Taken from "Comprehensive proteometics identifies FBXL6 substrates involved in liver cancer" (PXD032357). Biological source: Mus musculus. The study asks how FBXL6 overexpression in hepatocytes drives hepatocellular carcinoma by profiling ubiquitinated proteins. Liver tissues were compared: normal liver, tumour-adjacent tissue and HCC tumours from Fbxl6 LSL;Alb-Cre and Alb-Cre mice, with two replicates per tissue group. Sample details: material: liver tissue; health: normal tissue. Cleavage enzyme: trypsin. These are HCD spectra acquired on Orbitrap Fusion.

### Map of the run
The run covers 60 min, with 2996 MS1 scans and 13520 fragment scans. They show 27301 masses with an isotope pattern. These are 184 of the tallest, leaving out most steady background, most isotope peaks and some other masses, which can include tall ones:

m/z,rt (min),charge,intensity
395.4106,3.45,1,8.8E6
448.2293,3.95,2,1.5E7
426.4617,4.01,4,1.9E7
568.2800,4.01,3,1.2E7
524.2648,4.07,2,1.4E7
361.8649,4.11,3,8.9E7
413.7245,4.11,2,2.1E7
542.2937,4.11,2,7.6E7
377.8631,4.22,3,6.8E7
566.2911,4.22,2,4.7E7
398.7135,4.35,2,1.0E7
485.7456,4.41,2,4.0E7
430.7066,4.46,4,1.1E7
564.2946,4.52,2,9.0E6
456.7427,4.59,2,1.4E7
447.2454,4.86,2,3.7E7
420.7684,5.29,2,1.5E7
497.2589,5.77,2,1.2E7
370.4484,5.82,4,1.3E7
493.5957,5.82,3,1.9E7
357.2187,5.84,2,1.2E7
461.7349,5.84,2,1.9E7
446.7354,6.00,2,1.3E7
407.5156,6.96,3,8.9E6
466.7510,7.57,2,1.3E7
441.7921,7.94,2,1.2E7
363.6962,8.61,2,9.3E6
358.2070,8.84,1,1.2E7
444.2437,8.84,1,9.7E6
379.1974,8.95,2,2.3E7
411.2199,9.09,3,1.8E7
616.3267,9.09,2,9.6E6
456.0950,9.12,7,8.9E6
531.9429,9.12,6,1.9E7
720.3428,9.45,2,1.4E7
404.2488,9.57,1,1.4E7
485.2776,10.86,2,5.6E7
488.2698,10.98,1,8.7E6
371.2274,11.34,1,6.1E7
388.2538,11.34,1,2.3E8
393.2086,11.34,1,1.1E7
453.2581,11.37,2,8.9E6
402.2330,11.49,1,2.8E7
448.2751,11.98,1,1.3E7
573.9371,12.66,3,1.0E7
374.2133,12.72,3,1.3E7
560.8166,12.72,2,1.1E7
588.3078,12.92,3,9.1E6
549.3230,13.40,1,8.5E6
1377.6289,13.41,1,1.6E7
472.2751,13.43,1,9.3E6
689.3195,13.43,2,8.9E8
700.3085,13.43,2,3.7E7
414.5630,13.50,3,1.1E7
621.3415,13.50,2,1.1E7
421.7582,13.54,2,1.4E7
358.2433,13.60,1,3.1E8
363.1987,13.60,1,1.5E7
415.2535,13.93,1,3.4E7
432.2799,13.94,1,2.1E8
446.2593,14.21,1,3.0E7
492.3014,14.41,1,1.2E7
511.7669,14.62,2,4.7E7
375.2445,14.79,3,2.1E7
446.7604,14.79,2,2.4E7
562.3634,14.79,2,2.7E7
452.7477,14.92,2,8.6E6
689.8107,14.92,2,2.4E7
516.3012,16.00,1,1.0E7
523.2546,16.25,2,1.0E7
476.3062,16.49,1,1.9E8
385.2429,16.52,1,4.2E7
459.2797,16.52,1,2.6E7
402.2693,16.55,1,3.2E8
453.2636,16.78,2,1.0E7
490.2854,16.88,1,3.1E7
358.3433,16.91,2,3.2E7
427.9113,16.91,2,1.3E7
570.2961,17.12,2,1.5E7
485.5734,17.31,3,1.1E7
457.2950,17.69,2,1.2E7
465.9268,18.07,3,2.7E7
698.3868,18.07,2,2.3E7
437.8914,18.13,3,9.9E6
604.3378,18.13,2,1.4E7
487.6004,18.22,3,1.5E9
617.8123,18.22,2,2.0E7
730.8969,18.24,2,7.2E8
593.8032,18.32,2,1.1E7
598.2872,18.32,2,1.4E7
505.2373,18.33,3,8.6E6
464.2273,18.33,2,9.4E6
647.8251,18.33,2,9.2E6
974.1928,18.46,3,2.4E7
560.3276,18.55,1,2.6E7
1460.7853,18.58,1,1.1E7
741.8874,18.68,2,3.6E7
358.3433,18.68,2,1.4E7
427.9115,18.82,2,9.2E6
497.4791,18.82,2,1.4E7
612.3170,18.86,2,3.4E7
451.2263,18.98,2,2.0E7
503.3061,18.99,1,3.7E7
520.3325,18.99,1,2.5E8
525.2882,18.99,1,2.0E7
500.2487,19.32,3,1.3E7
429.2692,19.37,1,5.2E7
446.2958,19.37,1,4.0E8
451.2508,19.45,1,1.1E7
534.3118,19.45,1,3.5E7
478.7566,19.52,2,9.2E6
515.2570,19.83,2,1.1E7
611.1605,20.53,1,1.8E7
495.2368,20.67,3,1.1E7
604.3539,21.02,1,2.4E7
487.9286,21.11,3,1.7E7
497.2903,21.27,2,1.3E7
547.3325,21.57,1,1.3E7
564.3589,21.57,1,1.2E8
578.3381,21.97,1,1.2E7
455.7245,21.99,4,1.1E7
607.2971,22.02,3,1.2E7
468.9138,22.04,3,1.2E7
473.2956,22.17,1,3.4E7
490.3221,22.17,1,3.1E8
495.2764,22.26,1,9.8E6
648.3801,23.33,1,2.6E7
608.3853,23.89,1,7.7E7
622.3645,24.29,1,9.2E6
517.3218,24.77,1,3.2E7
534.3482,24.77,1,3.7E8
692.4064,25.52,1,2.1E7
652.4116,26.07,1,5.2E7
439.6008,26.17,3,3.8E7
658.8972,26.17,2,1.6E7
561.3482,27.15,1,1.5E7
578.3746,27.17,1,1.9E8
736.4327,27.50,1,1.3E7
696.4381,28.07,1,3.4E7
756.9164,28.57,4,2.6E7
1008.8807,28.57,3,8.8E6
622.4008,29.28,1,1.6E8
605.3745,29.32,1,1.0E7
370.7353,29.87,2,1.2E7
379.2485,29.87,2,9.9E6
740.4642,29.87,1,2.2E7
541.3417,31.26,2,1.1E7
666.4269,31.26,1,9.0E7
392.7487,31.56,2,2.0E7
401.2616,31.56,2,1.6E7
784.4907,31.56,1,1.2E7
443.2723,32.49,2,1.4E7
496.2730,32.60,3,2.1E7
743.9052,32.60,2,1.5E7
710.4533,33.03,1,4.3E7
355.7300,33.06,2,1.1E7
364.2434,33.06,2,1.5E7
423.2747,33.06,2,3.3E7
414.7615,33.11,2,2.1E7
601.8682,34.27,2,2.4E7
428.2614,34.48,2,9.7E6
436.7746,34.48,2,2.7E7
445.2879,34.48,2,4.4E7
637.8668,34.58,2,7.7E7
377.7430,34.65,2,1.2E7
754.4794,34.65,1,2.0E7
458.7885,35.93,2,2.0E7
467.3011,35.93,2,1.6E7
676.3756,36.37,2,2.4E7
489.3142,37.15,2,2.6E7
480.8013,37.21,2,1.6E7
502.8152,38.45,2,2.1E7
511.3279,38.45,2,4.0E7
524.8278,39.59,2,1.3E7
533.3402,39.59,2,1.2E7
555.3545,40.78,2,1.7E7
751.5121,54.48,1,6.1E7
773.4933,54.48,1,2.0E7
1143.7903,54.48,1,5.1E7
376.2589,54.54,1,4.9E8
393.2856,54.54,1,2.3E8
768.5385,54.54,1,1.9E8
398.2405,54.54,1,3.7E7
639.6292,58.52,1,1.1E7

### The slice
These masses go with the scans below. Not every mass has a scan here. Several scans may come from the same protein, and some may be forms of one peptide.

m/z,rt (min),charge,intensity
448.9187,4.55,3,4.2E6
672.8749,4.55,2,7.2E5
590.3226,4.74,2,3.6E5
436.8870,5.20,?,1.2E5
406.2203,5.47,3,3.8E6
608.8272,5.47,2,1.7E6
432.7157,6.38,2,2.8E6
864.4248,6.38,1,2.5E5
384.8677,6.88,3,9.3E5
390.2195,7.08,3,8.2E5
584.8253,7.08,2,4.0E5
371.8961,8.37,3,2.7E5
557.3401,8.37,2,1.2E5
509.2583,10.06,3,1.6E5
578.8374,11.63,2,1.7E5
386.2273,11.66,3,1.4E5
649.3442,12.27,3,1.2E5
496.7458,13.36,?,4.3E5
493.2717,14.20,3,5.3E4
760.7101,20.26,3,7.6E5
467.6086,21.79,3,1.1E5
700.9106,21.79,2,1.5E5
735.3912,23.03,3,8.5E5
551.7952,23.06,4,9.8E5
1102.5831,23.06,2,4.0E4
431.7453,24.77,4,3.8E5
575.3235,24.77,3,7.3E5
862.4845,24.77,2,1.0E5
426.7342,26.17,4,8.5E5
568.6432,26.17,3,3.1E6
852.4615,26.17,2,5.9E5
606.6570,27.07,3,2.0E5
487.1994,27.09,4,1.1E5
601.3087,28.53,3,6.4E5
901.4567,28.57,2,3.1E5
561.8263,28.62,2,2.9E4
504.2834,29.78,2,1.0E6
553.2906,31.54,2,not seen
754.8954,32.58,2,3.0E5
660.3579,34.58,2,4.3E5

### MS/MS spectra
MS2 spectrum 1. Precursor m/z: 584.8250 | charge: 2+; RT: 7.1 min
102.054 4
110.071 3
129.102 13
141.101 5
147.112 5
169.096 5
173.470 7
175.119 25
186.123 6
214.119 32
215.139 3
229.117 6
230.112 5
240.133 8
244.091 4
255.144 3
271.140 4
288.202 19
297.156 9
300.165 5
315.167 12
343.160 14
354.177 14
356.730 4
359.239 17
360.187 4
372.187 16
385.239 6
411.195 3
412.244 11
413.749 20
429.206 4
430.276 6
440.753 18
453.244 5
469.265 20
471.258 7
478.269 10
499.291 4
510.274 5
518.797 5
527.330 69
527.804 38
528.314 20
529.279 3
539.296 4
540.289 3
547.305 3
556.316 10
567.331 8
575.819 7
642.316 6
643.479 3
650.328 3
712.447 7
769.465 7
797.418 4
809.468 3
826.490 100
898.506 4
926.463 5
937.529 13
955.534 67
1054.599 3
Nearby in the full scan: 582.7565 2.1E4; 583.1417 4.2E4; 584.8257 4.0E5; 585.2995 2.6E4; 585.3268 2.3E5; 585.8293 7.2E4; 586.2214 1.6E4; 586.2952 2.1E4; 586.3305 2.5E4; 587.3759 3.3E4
Ion assignments: imm. E (102.05); int PA-CO (141.10); int PA (169.10); y(1) (175.12); a(3) (186.12); b(3) (214.12); int VE (229.12); int PAA (240.13); y(2) (288.20); int GPAA (297.16); int K(+114.04)G (300.17); a(4) (315.17); b(4) (343.16); int EK(+114.04)-H2O (354.18); y(3) (359.24); int EK(+114.04) (372.19); y(7)^2 (413.75); y(4) (430.28); int VEK(+114.04)-H2O (453.24); y(8)-H2O^2 (469.27); int VEK(+114.04) (471.26); y(8)^2 (478.27); y(9)-H2O^2 (518.80); y(5) (527.33); y(9)^2 (527.80); y(10)-H2O^2 (547.31); y(10)^2 (556.32); y(6)-NH3 (567.33); parent-H2O^2 (575.82); b(6) (642.32); y(7)-NH3 (809.47); y(7) (826.49); y(8)-H2O (937.53); y(8) (955.53); y(9) (1054.60)
Candidate sequences:
1. GGVEK(+114.04)GPAALR | fairly high
2. GGVEGK(+114.04)PAALR | very low
The peaks leave doubt about the order of one residue pair.

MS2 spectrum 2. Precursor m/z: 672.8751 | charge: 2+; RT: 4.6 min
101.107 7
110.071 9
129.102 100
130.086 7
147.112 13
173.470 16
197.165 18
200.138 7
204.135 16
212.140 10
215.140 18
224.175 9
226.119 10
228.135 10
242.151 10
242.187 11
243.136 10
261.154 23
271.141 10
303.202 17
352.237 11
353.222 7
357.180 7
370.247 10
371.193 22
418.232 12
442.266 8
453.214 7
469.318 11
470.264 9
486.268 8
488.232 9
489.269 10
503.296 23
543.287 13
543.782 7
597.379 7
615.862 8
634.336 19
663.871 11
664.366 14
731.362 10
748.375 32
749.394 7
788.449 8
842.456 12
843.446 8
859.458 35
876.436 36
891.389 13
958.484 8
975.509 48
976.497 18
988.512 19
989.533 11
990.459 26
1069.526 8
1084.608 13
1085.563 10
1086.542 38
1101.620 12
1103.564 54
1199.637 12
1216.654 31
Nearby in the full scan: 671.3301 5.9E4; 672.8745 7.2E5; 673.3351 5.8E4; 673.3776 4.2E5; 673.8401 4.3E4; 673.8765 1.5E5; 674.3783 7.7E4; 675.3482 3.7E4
Ion assignments: a(1) (101.11); y(1)-H2O (129.10); y(1)-NH3 (130.09); y(1) (147.11); int QV-CO (200.14); b(2)-H2O (224.18); int QV (228.14); int IQ (242.15); b(2) (242.19); y(2) (261.15); b(3)-H2O (352.24); b(3)-NH3 (353.22); b(3) (370.25); b(4) (469.32); y(3)-NH3 (486.27); int NMK(+114.04) (488.23); y(3) (503.30); y(8)-NH3^2 (543.78); b(5) (597.38); y(4) (634.34); parent-H2O^2 (663.87); parent-NH3^2 (664.37); y(5)-NH3 (731.36); y(5) (748.38); b(7) (842.46); y(6) (876.44); y(7)-NH3 (958.48); y(7) (975.51); b(8) (1084.61); y(8)-NH3 (1086.54); y(8) (1103.56); y(9)-NH3 (1199.64); y(9) (1216.65)
Candidate sequences:
1. KIQVQNMK(+114.04)NK | high

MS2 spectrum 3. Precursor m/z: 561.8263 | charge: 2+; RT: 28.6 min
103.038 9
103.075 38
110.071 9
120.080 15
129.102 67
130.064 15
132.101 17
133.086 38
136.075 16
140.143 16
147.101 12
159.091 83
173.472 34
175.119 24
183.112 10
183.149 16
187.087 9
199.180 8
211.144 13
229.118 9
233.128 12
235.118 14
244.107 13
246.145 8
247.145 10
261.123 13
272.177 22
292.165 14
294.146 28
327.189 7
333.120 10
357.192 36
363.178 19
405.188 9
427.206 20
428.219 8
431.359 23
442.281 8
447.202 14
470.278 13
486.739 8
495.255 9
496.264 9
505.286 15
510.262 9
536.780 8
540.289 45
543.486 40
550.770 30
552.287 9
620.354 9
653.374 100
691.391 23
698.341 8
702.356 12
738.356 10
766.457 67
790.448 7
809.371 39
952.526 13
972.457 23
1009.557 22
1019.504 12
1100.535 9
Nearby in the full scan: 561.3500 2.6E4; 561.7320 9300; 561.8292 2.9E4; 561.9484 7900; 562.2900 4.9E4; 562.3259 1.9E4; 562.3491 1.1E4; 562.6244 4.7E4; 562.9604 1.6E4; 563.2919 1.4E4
Ion assignments: imm. H (110.07); imm. W (159.09); y(1) (175.12); y(5)^2 (327.19); b(3) (357.19); y(3) (427.21); a(4) (442.28); b(4) (470.28); y(8)^2 (505.29); y(4) (540.29); y(5) (653.37); y(6) (766.46); y(7) (952.53); y(8) (1009.56)
Candidate sequences:
1. LGWILIHDR | high

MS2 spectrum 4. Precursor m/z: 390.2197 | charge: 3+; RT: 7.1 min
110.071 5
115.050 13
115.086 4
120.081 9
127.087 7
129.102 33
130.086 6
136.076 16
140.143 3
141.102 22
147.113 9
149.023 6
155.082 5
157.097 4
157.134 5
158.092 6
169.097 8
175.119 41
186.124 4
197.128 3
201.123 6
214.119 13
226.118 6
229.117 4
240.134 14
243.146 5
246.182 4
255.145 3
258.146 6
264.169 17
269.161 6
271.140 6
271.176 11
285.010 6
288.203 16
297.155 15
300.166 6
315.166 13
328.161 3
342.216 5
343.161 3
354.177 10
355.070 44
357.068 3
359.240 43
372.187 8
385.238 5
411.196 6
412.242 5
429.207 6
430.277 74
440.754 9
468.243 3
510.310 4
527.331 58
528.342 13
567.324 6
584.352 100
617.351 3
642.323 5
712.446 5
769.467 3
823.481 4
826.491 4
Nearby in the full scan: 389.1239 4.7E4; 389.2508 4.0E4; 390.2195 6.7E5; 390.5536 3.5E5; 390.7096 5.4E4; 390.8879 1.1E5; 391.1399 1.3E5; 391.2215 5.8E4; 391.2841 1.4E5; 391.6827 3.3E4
The same neutral mass as scan 1, in a different charge state and at about the same time. Recurring here: scan 1's b(4), b(6), y(1), y(2), y(3), y(4), y(5) and y(7).
Ion assignments: b(2) (115.05); int GP-CO (127.09); int GV-CO (129.10); int PA-CO (141.10); int GP (155.08); int GV (157.10); y(1)-NH3 (158.09); int PA (169.10); y(1) (175.12); a(3) (186.12); int VE-CO (201.12); b(3) (214.12); int GPA (226.12); int VE (229.12); int PAA (240.13); y(5)^2 (264.17); y(2)-NH3 (271.18); y(2) (288.20); int GPAA (297.16); int K(+114.04)G (300.17); a(4) (315.17); y(3)-NH3 (342.22); b(4) (343.16); int EK(+114.04)-H2O (354.18); y(3) (359.24); int EK(+114.04) (372.19); int EK(+114.04)G-H2O (411.20); int EK(+114.04)G (429.21); y(4) (430.28); y(5) (527.33); y(6)-NH3 (567.32); y(6) (584.35); b(6) (642.32); y(7) (826.49)
Candidate sequences:
1. GGVEK(+114.04)GPAALR | high

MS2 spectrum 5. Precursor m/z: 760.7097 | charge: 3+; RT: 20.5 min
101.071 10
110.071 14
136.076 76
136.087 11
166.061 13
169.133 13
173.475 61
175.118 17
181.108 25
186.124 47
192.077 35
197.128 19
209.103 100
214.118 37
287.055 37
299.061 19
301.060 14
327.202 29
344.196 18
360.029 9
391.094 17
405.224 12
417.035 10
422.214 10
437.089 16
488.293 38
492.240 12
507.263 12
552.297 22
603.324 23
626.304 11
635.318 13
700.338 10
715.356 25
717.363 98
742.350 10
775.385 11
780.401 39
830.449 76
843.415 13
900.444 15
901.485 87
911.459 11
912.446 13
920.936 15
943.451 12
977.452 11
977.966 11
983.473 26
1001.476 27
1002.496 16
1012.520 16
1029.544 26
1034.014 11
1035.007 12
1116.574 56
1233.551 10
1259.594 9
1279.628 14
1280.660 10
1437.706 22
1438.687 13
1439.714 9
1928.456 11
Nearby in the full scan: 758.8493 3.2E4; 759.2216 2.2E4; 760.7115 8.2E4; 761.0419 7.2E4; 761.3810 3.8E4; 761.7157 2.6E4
Ion assignments: imm. Q (101.07); imm. H (110.07); imm. Y (136.08); int PV-CO (169.13); y(1) (175.12); a(2) (181.11); int PV (197.13); b(2) (209.10); int PVF (344.20); b(4) (405.22); b(7)^2 (422.21); y(3) (488.29); b(9)-H2O^2 (492.24); int PVFY (507.26); b(5) (552.30); y(4) (603.32); int PVFYQ (635.32); y(5)-NH3 (700.34); b(6) (715.36); y(5) (717.36); y(6) (830.45); b(7) (843.42); b(8) (900.44); y(7) (901.49); b(9)-H2O (983.47); b(9) (1001.48); y(8)-NH3 (1012.52); y(8) (1029.54); y(9) (1116.57); y(10) (1279.63); y(12) (1437.71)
Candidate sequences:
1. AHPVFYQGTYSQALNDAK(+114.04)R | high

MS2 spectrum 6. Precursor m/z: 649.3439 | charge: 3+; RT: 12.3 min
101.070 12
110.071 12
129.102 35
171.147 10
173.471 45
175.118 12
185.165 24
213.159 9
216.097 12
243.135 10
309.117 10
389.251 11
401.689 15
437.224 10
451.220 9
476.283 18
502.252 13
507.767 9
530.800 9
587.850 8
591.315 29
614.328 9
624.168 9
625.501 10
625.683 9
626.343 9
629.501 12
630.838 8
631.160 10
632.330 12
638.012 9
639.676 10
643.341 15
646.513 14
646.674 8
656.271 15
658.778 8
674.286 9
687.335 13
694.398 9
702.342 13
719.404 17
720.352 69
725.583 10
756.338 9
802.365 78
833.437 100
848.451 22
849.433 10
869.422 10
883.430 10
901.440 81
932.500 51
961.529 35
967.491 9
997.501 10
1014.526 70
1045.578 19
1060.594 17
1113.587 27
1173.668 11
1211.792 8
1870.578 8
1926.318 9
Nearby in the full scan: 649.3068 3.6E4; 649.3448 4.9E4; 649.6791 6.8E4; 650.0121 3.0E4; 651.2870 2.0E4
Ion assignments: imm. Q (101.07); y(1)-H2O (129.10); int VL-CO (185.17); int VL (213.16); int QS (216.10); int LE (243.14); y(2) (389.25); b(7)^2 (401.69); b(8)^2 (451.22); y(3) (476.28); b(9)^2 (507.77); y(4) (591.32); parent-H2O^3 (643.34); b(6) (687.34); y(5)-H2O (702.34); y(5) (720.35); b(7) (802.37); y(6) (833.44); b(8)-H2O (883.43); b(8) (901.44); y(7) (932.50); b(9)-NH3 (997.50); b(9) (1014.53); y(8) (1045.58); b(10) (1113.59)
Candidate sequences:
1. KQSQSQDVLVLEDSK(+114.04)K | fairly high

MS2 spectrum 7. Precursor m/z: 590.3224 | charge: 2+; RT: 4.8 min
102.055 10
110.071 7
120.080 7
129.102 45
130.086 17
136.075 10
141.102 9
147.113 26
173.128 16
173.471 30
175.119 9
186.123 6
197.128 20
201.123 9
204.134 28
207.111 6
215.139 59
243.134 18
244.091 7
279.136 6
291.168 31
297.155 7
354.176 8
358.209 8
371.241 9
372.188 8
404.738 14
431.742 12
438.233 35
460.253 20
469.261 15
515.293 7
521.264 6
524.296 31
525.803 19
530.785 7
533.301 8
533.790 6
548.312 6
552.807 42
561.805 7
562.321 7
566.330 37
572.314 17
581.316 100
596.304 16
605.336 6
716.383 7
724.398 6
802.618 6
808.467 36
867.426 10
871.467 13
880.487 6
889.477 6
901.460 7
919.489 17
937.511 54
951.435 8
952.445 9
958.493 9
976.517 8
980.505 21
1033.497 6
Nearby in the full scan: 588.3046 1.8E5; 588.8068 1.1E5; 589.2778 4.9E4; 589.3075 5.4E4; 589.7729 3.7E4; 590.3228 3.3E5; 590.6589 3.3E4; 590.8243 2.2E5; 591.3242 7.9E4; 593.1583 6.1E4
Ion assignments: a(1) (102.06); imm. F (120.08); y(1)-H2O (129.10); y(1)-NH3 (130.09); y(1) (147.11); y(2)-H2O (186.12); y(2) (204.13); a(2) (215.14); b(2) (243.13); y(3) (291.17); int EK(+114.04)-H2O (354.18); int K(+114.04)K (371.24); int EK(+114.04) (372.19); y(6)^2 (404.74); y(4) (438.23); y(7)-H2O^2 (460.25); y(7)^2 (469.26); y(8)^2 (525.80); y(5) (566.33); parent-H2O^2 (581.32); b(4)-H2O (596.30); int K(+114.04)KFS (605.34); b(5)-H2O (724.40); y(6) (808.47); b(6)-H2O (871.47); b(6) (889.48); y(7) (937.51); b(7)-H2O (958.49); b(7) (976.52)
Candidate sequences:
1. ELEK(+114.04)KFSGK | high

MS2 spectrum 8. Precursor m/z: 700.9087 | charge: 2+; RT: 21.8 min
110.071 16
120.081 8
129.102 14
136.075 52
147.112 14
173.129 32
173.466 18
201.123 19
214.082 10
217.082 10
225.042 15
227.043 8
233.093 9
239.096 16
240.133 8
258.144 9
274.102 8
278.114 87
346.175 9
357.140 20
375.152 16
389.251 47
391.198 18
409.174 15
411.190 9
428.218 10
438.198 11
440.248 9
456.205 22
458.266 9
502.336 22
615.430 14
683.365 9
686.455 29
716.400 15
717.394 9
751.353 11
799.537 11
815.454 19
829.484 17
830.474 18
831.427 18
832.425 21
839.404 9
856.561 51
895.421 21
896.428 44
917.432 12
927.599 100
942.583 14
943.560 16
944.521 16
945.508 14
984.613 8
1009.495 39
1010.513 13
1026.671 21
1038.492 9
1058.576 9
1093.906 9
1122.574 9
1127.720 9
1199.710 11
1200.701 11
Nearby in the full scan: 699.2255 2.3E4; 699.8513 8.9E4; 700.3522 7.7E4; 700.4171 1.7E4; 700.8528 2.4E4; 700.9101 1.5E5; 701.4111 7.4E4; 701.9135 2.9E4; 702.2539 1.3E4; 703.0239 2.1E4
Ion assignments: y(1)-H2O (129.10); y(1) (147.11); b(3) (274.10); b(4)-H2O (357.14); b(4) (375.15); y(2) (389.25); b(5)-H2O (456.21); y(3) (502.34); y(4) (615.43); y(5) (686.46); y(6) (799.54); y(7) (856.56); y(8) (927.60); y(9) (1026.67); y(10) (1127.72)
Candidate sequences:
1. GTDTVAGIALIK(+114.04)K | high

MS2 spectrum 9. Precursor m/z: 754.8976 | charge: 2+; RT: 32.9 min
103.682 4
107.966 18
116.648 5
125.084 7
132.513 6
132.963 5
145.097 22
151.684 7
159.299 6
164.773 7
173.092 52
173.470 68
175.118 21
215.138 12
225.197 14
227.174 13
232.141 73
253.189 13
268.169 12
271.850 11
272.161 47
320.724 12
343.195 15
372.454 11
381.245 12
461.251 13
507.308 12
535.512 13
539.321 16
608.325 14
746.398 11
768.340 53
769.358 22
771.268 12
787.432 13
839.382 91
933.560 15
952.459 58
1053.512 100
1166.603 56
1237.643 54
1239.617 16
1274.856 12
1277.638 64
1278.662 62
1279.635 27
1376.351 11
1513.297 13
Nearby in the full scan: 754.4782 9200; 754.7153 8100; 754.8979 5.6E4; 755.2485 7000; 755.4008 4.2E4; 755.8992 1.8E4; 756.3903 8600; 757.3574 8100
Ion assignments: a(2) (145.10); b(2) (173.09); y(1) (175.12); int LT (215.14); b(3) (272.16); b(4) (343.20); y(4) (461.25); b(6)-H2O (539.32); y(5) (608.33); parent-NH3^2 (746.40); y(6) (768.34); y(7) (839.38); y(8) (952.46); y(9) (1053.51); y(10) (1166.60); y(11) (1237.64)
Candidate sequences:
1. TAVALTLAC(+57.02)FGTQR | high

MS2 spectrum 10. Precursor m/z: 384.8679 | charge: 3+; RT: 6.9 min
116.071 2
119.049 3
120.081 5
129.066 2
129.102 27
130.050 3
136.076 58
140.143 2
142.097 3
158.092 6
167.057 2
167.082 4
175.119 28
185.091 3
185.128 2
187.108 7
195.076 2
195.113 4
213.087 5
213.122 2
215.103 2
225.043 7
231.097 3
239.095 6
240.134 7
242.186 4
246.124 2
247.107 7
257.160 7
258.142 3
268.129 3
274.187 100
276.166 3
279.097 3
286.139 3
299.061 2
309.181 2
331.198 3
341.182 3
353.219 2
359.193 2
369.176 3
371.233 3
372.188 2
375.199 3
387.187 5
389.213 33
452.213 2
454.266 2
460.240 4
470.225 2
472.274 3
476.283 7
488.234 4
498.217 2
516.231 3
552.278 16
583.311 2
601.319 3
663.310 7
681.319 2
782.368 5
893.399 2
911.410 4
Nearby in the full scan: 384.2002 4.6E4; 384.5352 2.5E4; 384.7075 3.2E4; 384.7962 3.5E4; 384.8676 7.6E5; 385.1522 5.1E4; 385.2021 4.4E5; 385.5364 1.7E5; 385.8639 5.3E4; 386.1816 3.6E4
Ion assignments: imm. Y (136.08); y(1)-NH3 (158.09); y(1) (175.12); int DV-CO (187.11); y(3)^2 (195.11); int ET-H2O (213.09); int DV (215.10); int ET (231.10); int KE-H2O (240.13); b(2) (242.19); y(2)-NH3 (257.16); int KE (258.14); y(4)-NH3^2 (268.13); y(2) (274.19); int YD (279.10); int KET-H2O (341.18); b(3)-H2O (353.22); int KET (359.19); y(3)-NH3 (372.19); y(3) (389.21); b(4)-H2O (454.27); b(4) (472.27); int KETE (488.23); y(4) (552.28); b(5)-H2O (583.31); b(5) (601.32); y(5)-H2O (663.31); y(5) (681.32); y(6) (782.37); y(7)-H2O (893.40); y(7) (911.41)
Candidate sequences:
1. LKETEYDVR | high

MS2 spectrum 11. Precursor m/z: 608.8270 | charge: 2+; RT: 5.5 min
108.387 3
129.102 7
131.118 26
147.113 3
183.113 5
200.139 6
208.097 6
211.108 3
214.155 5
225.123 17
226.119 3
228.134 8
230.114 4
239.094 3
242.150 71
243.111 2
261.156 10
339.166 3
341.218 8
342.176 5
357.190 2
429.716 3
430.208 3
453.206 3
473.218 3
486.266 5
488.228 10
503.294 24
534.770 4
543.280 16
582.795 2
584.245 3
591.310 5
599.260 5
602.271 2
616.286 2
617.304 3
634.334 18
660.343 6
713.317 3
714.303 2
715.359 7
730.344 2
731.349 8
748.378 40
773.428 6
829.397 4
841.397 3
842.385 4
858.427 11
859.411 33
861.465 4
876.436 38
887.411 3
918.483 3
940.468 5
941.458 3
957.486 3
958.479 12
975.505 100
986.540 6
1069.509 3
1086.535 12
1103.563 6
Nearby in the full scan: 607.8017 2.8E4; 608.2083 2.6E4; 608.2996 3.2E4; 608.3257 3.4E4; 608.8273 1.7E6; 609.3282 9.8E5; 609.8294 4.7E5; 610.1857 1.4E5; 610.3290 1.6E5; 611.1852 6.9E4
Compared with scan 2, the neutral mass is about 128.10 Da lighter. The peaks in common include scan 2's y(1), y(2), y(3), y(4), y(5), y(6), y(7) and y(8). Shifted by that mass: that scan's b(3) to 242.15 (b(2) here), b(4) to 341.22 (b(3) here).
Ion assignments: y(1)-H2O (129.10); y(1) (147.11); int QV-CO (200.14); a(2) (214.16); b(2)-NH3 (225.12); int QV (228.13); b(2) (242.15); y(2) (261.16); b(3) (341.22); int VQN (342.18); int K(+114.04)N (357.19); y(6)-NH3^2 (430.21); int VQNM (473.22); y(3)-NH3 (486.27); int NMK(+114.04) (488.23); y(3) (503.29); int NMK(+114.04)N (602.27); int QNMK(+114.04) (616.29); y(4)-NH3 (617.30); y(4) (634.33); y(5)-NH3 (731.35); y(5) (748.38); y(6)-NH3 (859.41); y(6) (876.44); y(7)-NH3 (958.48); y(7) (975.51); y(8)-NH3 (1086.54); y(8) (1103.56)
Candidate sequences:
1. IQVQNMK(+114.04)NK | high

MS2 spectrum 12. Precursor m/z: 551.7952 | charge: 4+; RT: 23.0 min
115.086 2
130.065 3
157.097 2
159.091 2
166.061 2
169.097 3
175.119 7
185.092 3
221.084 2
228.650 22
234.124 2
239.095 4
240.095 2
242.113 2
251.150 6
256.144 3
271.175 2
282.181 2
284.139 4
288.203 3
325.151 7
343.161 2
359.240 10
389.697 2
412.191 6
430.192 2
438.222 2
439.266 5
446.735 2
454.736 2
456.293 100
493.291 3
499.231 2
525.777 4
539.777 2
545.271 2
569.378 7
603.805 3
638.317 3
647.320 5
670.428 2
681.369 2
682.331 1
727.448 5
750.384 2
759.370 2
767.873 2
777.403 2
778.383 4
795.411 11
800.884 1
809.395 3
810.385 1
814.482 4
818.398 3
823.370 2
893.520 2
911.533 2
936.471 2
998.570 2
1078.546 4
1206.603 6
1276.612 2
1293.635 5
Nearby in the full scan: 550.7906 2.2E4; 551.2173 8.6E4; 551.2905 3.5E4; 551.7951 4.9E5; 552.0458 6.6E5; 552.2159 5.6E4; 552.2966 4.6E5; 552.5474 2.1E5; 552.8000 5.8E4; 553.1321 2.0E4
Ion assignments: int SP-CO (157.10); imm. W (159.09); int PA (169.10); y(1) (175.12); int SP (185.09); y(4)^2 (228.65); int PSG (242.11); b(2) (251.15); int PW-CO (256.14); y(2)-NH3 (271.18); int LPA (282.18); int PW (284.14); y(2) (288.20); int PSGT (343.16); y(3) (359.24); b(6)-NH3^2 (389.70); b(7)-NH3^2 (438.22); y(4)-NH3 (439.27); b(7)^2 (446.74); y(4) (456.29); b(3) (493.29); int PWQS (499.23); b(8)^2 (539.78); int K(+114.04)TSN (545.27); y(5) (569.38); b(9)^2 (603.81); b(10)-H2O^2 (638.32); b(10)^2 (647.32); y(6) (670.43); b(5) (681.37); y(7) (727.45); b(13)^2 (767.87); b(6)-H2O (777.40); b(6)-NH3 (778.38); b(6) (795.41); b(14)-H2O^2 (809.40); y(8) (814.48); b(14)^2 (818.40); y(9)-H2O (893.52); y(9) (911.53); y(10) (998.57); b(8) (1078.55); b(9) (1206.60); b(10)-NH3 (1276.61); b(10) (1293.64)
Candidate sequences:
1. IHK(+114.04)TSNPWQSPSGTLPALR | high

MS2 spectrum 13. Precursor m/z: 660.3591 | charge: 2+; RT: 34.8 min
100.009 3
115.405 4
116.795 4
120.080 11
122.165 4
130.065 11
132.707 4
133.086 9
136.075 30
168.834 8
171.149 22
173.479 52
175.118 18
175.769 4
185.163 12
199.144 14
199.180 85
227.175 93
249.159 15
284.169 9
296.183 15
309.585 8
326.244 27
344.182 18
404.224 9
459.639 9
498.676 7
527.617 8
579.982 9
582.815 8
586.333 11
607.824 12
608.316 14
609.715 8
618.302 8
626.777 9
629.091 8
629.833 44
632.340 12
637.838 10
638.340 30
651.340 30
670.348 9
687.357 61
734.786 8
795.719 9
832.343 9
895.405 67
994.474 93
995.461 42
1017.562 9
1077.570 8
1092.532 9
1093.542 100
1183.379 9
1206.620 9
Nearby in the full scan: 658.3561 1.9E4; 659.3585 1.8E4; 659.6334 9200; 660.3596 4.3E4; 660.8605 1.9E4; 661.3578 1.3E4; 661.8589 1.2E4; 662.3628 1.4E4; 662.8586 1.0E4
Ion assignments: -
Candidate sequences: not identified

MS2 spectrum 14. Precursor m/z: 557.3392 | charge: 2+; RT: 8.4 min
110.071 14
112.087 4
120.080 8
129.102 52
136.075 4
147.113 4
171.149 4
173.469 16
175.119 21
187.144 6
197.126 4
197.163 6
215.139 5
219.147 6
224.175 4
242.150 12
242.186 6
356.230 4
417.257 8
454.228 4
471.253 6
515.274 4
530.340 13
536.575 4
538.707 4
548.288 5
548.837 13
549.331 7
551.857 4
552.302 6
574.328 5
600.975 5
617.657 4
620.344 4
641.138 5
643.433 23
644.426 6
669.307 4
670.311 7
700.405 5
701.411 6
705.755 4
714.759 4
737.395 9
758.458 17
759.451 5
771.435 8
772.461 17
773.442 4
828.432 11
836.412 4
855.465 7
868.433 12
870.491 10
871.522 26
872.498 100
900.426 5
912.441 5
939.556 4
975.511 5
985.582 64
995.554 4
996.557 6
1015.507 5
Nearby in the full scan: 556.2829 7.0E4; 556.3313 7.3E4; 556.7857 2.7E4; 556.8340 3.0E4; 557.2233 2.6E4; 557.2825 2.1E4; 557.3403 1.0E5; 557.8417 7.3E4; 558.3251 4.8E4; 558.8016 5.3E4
Ion assignments: imm. R-NH3 (112.09); y(1) (175.12); b(2)-H2O (224.18); b(2) (242.19); b(3) (356.23); y(2) (417.26); b(4)-NH3 (454.23); b(4) (471.25); y(3) (530.34); parent-NH3^2 (548.84); y(4) (643.43); y(5) (758.46); y(6)-NH3 (855.47); y(6) (872.50); b(7) (939.56); y(7) (985.58)
Candidate sequences:
1. KLNDLIK(+114.04)R | high

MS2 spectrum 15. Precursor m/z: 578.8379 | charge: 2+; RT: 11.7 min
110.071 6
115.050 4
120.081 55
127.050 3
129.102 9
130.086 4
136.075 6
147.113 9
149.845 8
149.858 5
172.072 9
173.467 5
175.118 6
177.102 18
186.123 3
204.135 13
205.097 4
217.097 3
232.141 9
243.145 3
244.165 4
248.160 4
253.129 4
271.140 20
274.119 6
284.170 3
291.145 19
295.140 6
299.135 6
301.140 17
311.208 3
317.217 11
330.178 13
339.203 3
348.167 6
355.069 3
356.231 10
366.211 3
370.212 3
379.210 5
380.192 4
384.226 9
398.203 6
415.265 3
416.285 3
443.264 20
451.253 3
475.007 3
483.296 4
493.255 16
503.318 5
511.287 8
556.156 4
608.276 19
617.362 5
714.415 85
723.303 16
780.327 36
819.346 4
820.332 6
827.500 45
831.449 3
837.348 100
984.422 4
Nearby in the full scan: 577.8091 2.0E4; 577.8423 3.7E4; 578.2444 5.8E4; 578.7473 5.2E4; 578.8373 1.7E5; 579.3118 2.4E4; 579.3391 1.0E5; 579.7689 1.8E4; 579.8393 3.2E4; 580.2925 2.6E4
Ion assignments: y(1)-H2O (129.10); y(1)-NH3 (130.09); y(1) (147.11); y(2)-H2O (186.12); y(2) (204.14); int PNS (299.14); y(3) (317.22); b(2) (330.18); int PNSV (398.20); a(3) (415.27); y(4) (416.29); b(3) (443.26); y(5) (503.32); int PNSVL (511.29); y(6) (617.36); y(7) (714.42); y(8) (827.50)
Candidate sequences:
1. SK(+114.04)LPNSVLGK | high

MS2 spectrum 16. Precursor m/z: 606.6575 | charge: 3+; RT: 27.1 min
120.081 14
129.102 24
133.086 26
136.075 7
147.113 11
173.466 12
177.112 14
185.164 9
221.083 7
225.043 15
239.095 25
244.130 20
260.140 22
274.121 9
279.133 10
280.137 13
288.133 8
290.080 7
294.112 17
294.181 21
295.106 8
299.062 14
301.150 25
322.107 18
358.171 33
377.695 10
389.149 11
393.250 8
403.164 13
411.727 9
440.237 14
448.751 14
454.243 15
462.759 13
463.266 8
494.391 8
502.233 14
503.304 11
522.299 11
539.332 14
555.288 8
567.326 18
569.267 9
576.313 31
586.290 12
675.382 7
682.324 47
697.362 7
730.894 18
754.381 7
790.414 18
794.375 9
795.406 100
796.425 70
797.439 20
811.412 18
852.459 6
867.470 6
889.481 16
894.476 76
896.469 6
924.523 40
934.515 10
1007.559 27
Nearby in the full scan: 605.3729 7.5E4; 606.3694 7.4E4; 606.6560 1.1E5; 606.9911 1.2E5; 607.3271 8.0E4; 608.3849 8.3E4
Ion assignments: imm. F (120.08); y(1)-H2O (129.10); y(1) (147.11); y(2) (294.18); b(2) (358.17); int C(+57.02)EV (389.15); y(3) (393.25); int LC(+57.02)E (403.16); int PNK(+114.04) (454.24); int VLC(+57.02)E (502.23); int PNK(+114.04)L (567.33); b(4) (569.27); y(5) (682.32); y(11)^2 (730.89); b(11)-NH3^2 (754.38); b(5)-NH3 (794.38); y(6) (795.41); b(5) (811.41); y(7) (894.48); y(8) (1007.56)
Candidate sequences:
1. K(+114.04)DPNK(+114.04)LVLC(+57.02)EVFK | fairly high

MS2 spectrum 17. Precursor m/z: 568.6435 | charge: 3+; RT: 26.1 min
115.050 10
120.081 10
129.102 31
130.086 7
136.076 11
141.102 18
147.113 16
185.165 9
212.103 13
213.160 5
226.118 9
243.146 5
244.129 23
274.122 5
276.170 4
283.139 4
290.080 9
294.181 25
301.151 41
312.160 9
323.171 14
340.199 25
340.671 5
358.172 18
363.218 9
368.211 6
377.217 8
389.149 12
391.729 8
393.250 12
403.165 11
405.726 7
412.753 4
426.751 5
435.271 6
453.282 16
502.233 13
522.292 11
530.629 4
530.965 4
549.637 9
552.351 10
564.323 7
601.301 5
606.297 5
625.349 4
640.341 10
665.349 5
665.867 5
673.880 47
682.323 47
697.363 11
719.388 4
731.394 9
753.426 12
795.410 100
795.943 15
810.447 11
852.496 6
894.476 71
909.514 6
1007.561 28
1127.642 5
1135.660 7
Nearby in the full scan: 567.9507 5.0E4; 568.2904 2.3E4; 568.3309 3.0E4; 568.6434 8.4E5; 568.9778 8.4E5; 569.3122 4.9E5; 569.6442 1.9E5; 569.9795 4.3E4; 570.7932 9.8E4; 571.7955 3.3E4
Relative to scan 16, the neutral mass is about 114.04 Da lighter. Recurring here: that scan's b(2), y(1), y(2), y(3), y(5), y(6), y(7) and y(8). Shifted by that mass, divided by the ion's charge: that scan's b(5) to 697.36, y(11)^2 to 673.88.
Ion assignments: imm. F (120.08); y(1)-H2O (129.10); y(1)-NH3 (130.09); y(1) (147.11); int LV-CO (185.17); int PN (212.10); int LV (213.16); int NK (243.15); int LC(+57.02) (274.12); y(2)-H2O (276.17); int C(+57.02)E (290.08); y(2) (294.18); int PNK (340.20); b(5)-NH3^2 (340.67); b(2) (358.17); int C(+57.02)EV (389.15); y(3) (393.25); int LC(+57.02)E (403.17); b(6)^2 (405.73); int PNKL (453.28); int VLC(+57.02)E (502.23); y(4) (522.29); int PNKLV (552.35); y(10)^2 (625.35); y(11)^2 (673.88); y(5) (682.32); b(5) (697.36); y(12)^2 (731.39); y(6) (795.41); b(6) (810.45); y(7) (894.48); b(7) (909.51); y(8) (1007.56); y(9) (1135.66)
Candidate sequences:
1. K(+114.04)DPNKLVLC(+57.02)EVFK | high

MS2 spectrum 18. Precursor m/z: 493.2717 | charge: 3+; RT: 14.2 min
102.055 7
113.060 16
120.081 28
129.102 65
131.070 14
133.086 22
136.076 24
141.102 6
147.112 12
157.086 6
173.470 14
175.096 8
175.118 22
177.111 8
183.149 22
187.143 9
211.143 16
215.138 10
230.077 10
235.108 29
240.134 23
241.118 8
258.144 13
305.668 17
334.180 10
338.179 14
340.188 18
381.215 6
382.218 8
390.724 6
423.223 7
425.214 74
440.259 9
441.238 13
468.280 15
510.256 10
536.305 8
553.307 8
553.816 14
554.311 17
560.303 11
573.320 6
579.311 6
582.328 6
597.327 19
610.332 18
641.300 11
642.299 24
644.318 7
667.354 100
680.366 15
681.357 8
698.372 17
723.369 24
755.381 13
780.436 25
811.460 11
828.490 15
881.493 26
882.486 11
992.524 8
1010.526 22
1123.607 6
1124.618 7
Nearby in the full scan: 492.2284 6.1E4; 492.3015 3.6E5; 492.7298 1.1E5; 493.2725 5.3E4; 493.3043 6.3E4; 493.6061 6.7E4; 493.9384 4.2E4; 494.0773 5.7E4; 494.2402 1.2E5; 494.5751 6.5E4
Ion assignments: imm. E (102.06); imm. Y (136.08); y(1) (175.12); int PL-CO (183.15); int TL-CO (187.14); int PL (211.14); int TL (215.14); b(2)-H2O (240.13); b(2)-NH3 (241.12); b(2) (258.14); y(4)^2 (334.18); y(2) (338.18); int EPL (340.19); y(5)^2 (390.72); y(3) (425.21); y(6)^2 (441.24); b(4) (468.28); y(8)-H2O^2 (553.31); b(5)-H2O (579.31); b(5) (597.33); y(4) (667.35); b(6)-H2O (680.37); b(6)-NH3 (681.36); b(6) (698.37); y(5) (780.44); b(7) (811.46); y(6) (881.49); y(7)-H2O (992.52); y(7) (1010.53); y(8) (1123.61); y(8) isotope (1124.62)
Candidate sequences:
1. KEPLETLK(+114.04)SYR | high

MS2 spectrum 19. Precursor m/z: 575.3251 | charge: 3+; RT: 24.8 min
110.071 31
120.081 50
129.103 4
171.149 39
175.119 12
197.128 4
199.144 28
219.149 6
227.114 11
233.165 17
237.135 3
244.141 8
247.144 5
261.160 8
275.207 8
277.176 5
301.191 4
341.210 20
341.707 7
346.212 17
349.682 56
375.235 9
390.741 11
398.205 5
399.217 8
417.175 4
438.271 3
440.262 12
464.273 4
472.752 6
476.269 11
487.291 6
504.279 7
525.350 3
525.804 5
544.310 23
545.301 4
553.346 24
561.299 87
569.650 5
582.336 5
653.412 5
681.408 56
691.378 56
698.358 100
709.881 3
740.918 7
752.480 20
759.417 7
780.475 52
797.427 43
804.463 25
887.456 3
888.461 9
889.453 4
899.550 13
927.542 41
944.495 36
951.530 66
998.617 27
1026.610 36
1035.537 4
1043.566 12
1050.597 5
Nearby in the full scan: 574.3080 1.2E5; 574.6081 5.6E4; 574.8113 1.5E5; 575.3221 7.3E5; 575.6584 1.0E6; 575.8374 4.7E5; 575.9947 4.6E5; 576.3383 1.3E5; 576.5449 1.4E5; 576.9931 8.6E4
Ion assignments: imm. H (110.07); imm. F (120.08); y(1) (175.12); int PV (197.13); int VF-CO (219.15); b(2)-NH3 (227.11); int VH (237.14); b(2) (244.14); int VF (247.14); b(5)^2 (277.18); b(6)^2 (341.21); y(6)^2 (349.68); y(3) (375.24); b(7)^2 (390.74); y(7)^2 (399.22); int PVLQ (438.27); b(4) (440.26); b(8)^2 (464.27); y(8)^2 (472.75); y(4) (504.28); a(5) (525.35); b(5) (553.35); y(5) (561.30); parent-NH3^3 (569.65); b(10)^2 (582.34); a(6) (653.41); b(6) (681.41); y(6) (698.36); b(13)-H2O^2 (709.88); y(13)^2 (740.92); a(7) (752.48); b(7) (780.48); y(7) (797.43); a(8) (899.55); b(8) (927.54); y(8) (944.50); a(9) (998.62); b(9) (1026.61); y(9) (1043.57)
Candidate sequences:
1. SRPVLQVFVHGESLR | high
Likely also present: VVFIFGPDKK (2+, m/z 575.34): b(2) (199.14); y(2) (275.21); b(3) (346.21); y(4) (487.29); y(5) (544.31); y(6) (691.38); y(7) (804.46); y(8) (951.53); y(9) (1050.60)

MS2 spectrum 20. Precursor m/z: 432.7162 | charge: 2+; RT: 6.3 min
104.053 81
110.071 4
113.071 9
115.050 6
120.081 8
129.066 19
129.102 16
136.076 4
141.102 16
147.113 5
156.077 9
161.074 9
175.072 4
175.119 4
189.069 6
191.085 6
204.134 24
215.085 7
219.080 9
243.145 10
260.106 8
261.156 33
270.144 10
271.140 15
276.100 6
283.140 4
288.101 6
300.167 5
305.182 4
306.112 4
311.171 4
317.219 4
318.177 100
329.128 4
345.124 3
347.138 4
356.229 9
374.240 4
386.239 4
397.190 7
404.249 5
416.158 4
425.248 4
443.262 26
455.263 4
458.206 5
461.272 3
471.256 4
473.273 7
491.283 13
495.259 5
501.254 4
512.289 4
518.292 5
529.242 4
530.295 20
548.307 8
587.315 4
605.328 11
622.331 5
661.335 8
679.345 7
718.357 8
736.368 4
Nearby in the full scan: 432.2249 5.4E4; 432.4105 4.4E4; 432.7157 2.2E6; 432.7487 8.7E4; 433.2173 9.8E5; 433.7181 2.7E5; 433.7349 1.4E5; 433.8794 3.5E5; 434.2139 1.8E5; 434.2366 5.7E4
Ion assignments: imm. M (104.05); b(2) (129.07); b(3) (260.11); int GMS (276.10); int MSS-H2O (288.10); y(2)-H2O (300.17); int MSS (306.11); y(2) (318.18); b(4)-H2O (329.13); b(4) (347.14); y(7)^2 (397.19); b(5)-H2O (416.16); int SLK(+114.04)-H2O (425.25); int SLK(+114.04) (443.26); y(4) (518.29); b(6)-H2O (529.24); int SSLK(+114.04) (530.30); y(5)-H2O (587.32); y(5) (605.33); y(6)-H2O (718.36); y(6) (736.37)
Candidate sequences:
1. AGMSSLK(+114.04)G | high

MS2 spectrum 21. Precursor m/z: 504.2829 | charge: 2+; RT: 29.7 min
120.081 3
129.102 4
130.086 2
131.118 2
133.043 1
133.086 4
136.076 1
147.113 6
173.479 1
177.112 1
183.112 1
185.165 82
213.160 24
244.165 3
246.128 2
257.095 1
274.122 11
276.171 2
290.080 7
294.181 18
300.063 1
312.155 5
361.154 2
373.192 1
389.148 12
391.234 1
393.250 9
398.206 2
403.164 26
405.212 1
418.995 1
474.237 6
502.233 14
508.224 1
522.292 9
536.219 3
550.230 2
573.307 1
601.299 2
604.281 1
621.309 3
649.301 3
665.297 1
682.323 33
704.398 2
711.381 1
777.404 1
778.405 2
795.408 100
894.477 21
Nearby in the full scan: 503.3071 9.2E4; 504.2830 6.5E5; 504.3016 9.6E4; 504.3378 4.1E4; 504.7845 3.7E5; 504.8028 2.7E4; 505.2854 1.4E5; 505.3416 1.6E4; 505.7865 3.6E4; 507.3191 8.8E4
Against scan 17, this peptide measures about 696.36 Da lighter. The peaks in common include scan 17's y(1), y(2), y(3), y(4), y(5), y(6) and y(7). Shifted by that mass: that scan's b(7) to 213.16 (b(2) here).
Ion assignments: imm. F (120.08); y(1)-H2O (129.10); y(1)-NH3 (130.09); imm. C(cam) (133.04); y(1) (147.11); a(2) (185.17); b(2) (213.16); int LC(+57.02)-CO (246.13); int LC(+57.02) (274.12); y(2)-H2O (276.17); int C(+57.02)E (290.08); y(2) (294.18); int VLC(+57.02) (373.19); int C(+57.02)EV (389.15); y(3) (393.25); y(6)^2 (398.21); int LC(+57.02)E (403.16); int VLC(+57.02)E (502.23); y(4) (522.29); int C(+57.02)EVF (536.22); y(5)-NH3 (665.30); y(5) (682.32); y(6)-H2O (777.40); y(6) (795.41); y(7) (894.48)
Candidate sequences:
1. LVLC(+57.02)EVFK | high

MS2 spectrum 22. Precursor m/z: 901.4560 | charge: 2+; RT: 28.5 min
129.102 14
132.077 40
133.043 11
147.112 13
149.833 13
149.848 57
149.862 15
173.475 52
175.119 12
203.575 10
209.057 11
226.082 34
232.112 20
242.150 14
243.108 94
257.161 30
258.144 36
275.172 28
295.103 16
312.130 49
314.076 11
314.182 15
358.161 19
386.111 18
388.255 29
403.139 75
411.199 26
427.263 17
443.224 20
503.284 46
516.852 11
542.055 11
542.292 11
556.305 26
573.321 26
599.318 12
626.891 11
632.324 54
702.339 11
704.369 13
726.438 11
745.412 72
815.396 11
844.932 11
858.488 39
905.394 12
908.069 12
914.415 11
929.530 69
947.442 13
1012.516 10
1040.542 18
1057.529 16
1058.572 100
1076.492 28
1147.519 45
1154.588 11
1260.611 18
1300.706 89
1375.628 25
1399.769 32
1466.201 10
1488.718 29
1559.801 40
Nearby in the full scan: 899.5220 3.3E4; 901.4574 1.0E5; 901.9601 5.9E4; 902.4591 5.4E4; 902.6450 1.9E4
Ion assignments: y(1)-H2O (129.10); imm. C(cam) (133.04); y(1) (147.11); b(2)-NH3 (226.08); int LQ (242.15); b(2) (243.11); y(2)-H2O (257.16); y(2)-NH3 (258.14); y(2) (275.17); int LED (358.16); b(3)-NH3 (386.11); y(3) (388.26); b(3) (403.14); int K(+114.04)EA (443.22); y(4) (503.28); int VK(+114.04)EA (542.29); int K(+114.04)EAI (556.31); y(5) (632.32); y(6) (745.41); y(7) (858.49); y(8) (929.53); y(9) (1058.57); y(10) (1300.71); y(11) (1399.77); y(12) (1559.80)
Candidate sequences:
1. NQC(+57.02)VK(+114.04)EAILEDLQK | high

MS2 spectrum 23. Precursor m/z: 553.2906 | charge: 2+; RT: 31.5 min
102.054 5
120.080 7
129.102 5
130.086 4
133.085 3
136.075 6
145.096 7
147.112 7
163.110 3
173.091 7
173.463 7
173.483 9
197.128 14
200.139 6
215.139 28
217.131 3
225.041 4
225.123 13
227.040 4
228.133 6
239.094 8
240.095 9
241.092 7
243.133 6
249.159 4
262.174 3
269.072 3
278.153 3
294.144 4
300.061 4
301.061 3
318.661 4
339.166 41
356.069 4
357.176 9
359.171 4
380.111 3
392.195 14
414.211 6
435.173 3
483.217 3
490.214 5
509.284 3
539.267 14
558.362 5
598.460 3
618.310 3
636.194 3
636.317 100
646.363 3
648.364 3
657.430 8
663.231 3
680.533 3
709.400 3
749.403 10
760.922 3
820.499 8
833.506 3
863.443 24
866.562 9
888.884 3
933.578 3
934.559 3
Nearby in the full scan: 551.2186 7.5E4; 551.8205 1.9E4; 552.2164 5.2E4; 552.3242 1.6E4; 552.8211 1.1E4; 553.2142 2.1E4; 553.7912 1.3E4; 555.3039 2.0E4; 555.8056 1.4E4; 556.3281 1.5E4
Ion assignments: a(1) (102.05); imm. F (120.08); y(1)-H2O (129.10); y(1)-NH3 (130.09); y(1) (147.11); int LN-CO (200.14); a(2) (215.14); b(2)-H2O (225.12); int LN (228.13); b(2) (243.13); y(2) (278.15); y(6)^2 (318.66); b(3)-H2O (339.17); b(3) (357.18); int PFGG (359.17); y(4) (392.20); int PFGGM (490.21); y(5) (539.27); y(6) (636.32); y(7) (749.40); y(8) (863.44)
Candidate sequences:
1. ELNLPFGGMK | high

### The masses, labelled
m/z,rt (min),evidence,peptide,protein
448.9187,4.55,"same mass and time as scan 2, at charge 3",KIQVQNMK(+114.04)NK,Abcc2
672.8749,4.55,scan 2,KIQVQNMK(+114.04)NK,Abcc2
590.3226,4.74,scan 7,ELEK(+114.04)KFSGK,Rps7
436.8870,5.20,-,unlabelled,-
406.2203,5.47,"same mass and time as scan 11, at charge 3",IQVQNMK(+114.04)NK,Abcc2
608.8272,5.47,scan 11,IQVQNMK(+114.04)NK,Abcc2
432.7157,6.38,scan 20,AGMSSLK(+114.04)G,Cct6a
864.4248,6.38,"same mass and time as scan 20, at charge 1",AGMSSLK(+114.04)G,Cct6a
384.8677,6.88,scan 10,LKETEYDVR,Arg1
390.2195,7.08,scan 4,GGVEK(+114.04)GPAALR,Arg1
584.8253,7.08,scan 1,GGVEK(+114.04)GPAALR,Arg1
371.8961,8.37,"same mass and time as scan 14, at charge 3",KLNDLIK(+114.04)R,Ehd4 (or a close relative)
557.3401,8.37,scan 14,KLNDLIK(+114.04)R,Ehd4 (or a close relative)
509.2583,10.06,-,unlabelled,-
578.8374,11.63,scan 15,SK(+114.04)LPNSVLGK,Ehd4 (or a close relative)
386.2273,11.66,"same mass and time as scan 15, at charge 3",SK(+114.04)LPNSVLGK,Ehd4 (or a close relative)
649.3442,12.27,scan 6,KQSQSQDVLVLEDSK(+114.04)K,Abcc2
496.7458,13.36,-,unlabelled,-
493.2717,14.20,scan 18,KEPLETLK(+114.04)SYR,Mtarc2 (or a close relative)
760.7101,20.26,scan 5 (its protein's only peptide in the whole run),AHPVFYQGTYSQALNDAK(+114.04)R,Faf2 (rests on one peptide)
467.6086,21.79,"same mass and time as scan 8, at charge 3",GTDTVAGIALIK(+114.04)K,Nampt
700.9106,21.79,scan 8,GTDTVAGIALIK(+114.04)K,Nampt
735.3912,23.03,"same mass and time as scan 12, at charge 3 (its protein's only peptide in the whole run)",IHK(+114.04)TSNPWQSPSGTLPALR,Mtx1 (rests on one peptide)
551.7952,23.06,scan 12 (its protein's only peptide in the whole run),IHK(+114.04)TSNPWQSPSGTLPALR,Mtx1 (rests on one peptide)
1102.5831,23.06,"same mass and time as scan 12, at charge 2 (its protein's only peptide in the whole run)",IHK(+114.04)TSNPWQSPSGTLPALR,Mtx1 (rests on one peptide)
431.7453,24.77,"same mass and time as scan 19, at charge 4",SRPVLQVFVHGESLR,Acsl5
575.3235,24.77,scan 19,SRPVLQVFVHGESLR,Acsl5
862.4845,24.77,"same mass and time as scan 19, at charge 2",SRPVLQVFVHGESLR,Acsl5
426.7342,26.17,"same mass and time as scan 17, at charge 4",K(+114.04)DPNKLVLC(+57.02)EVFK,Glul
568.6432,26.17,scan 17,K(+114.04)DPNKLVLC(+57.02)EVFK,Glul
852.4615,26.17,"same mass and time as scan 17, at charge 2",K(+114.04)DPNKLVLC(+57.02)EVFK,Glul
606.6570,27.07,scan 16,K(+114.04)DPNK(+114.04)LVLC(+57.02)EVFK,Glul
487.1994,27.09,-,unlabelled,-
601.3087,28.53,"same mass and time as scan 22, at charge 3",NQC(+57.02)VK(+114.04)EAILEDLQK,Acsl5
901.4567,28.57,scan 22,NQC(+57.02)VK(+114.04)EAILEDLQK,Acsl5
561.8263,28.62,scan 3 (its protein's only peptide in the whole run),LGWILIHDR,Tat (rests on one peptide)
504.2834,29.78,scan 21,LVLC(+57.02)EVFK,Glul
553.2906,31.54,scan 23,ELNLPFGGMK,Aldh8a1
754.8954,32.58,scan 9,TAVALTLAC(+57.02)FGTQR,Arg1
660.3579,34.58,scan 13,unlabelled,-

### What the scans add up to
- Scans 1, 4, 9 and 10: 3 peptides of Arginase-1 (Arg1, Q61176). These scans cover residues 22-32, 40-48 and 295-308 of its 323 residues.
- Scans 2, 6 and 11: 3 peptides of ATP-binding cassette sub-family C member 2 (Abcc2, Q8VI47). These scans cover residues 277-292 and 484-493 of its 1543 residues.
- Scans 14 and 15: 2 peptides of EH domain-containing protein 4 (Ehd4, Q9EQP2). These scans cover residues 296-303 and 477-486 of its 541 residues. Each could also come from a close relative.
- Scans 16, 17 and 21: 2 peptides of Glutamine synthetase (Glul, P15105). These scans cover residues 91-103 of its 373 residues.
- Scans 19 and 22: 2 peptides of Long-chain-fatty-acid--CoA ligase 5 (Acsl5, Q8JZR0). These scans cover residues 565-579 and 612-625 of its 683 residues.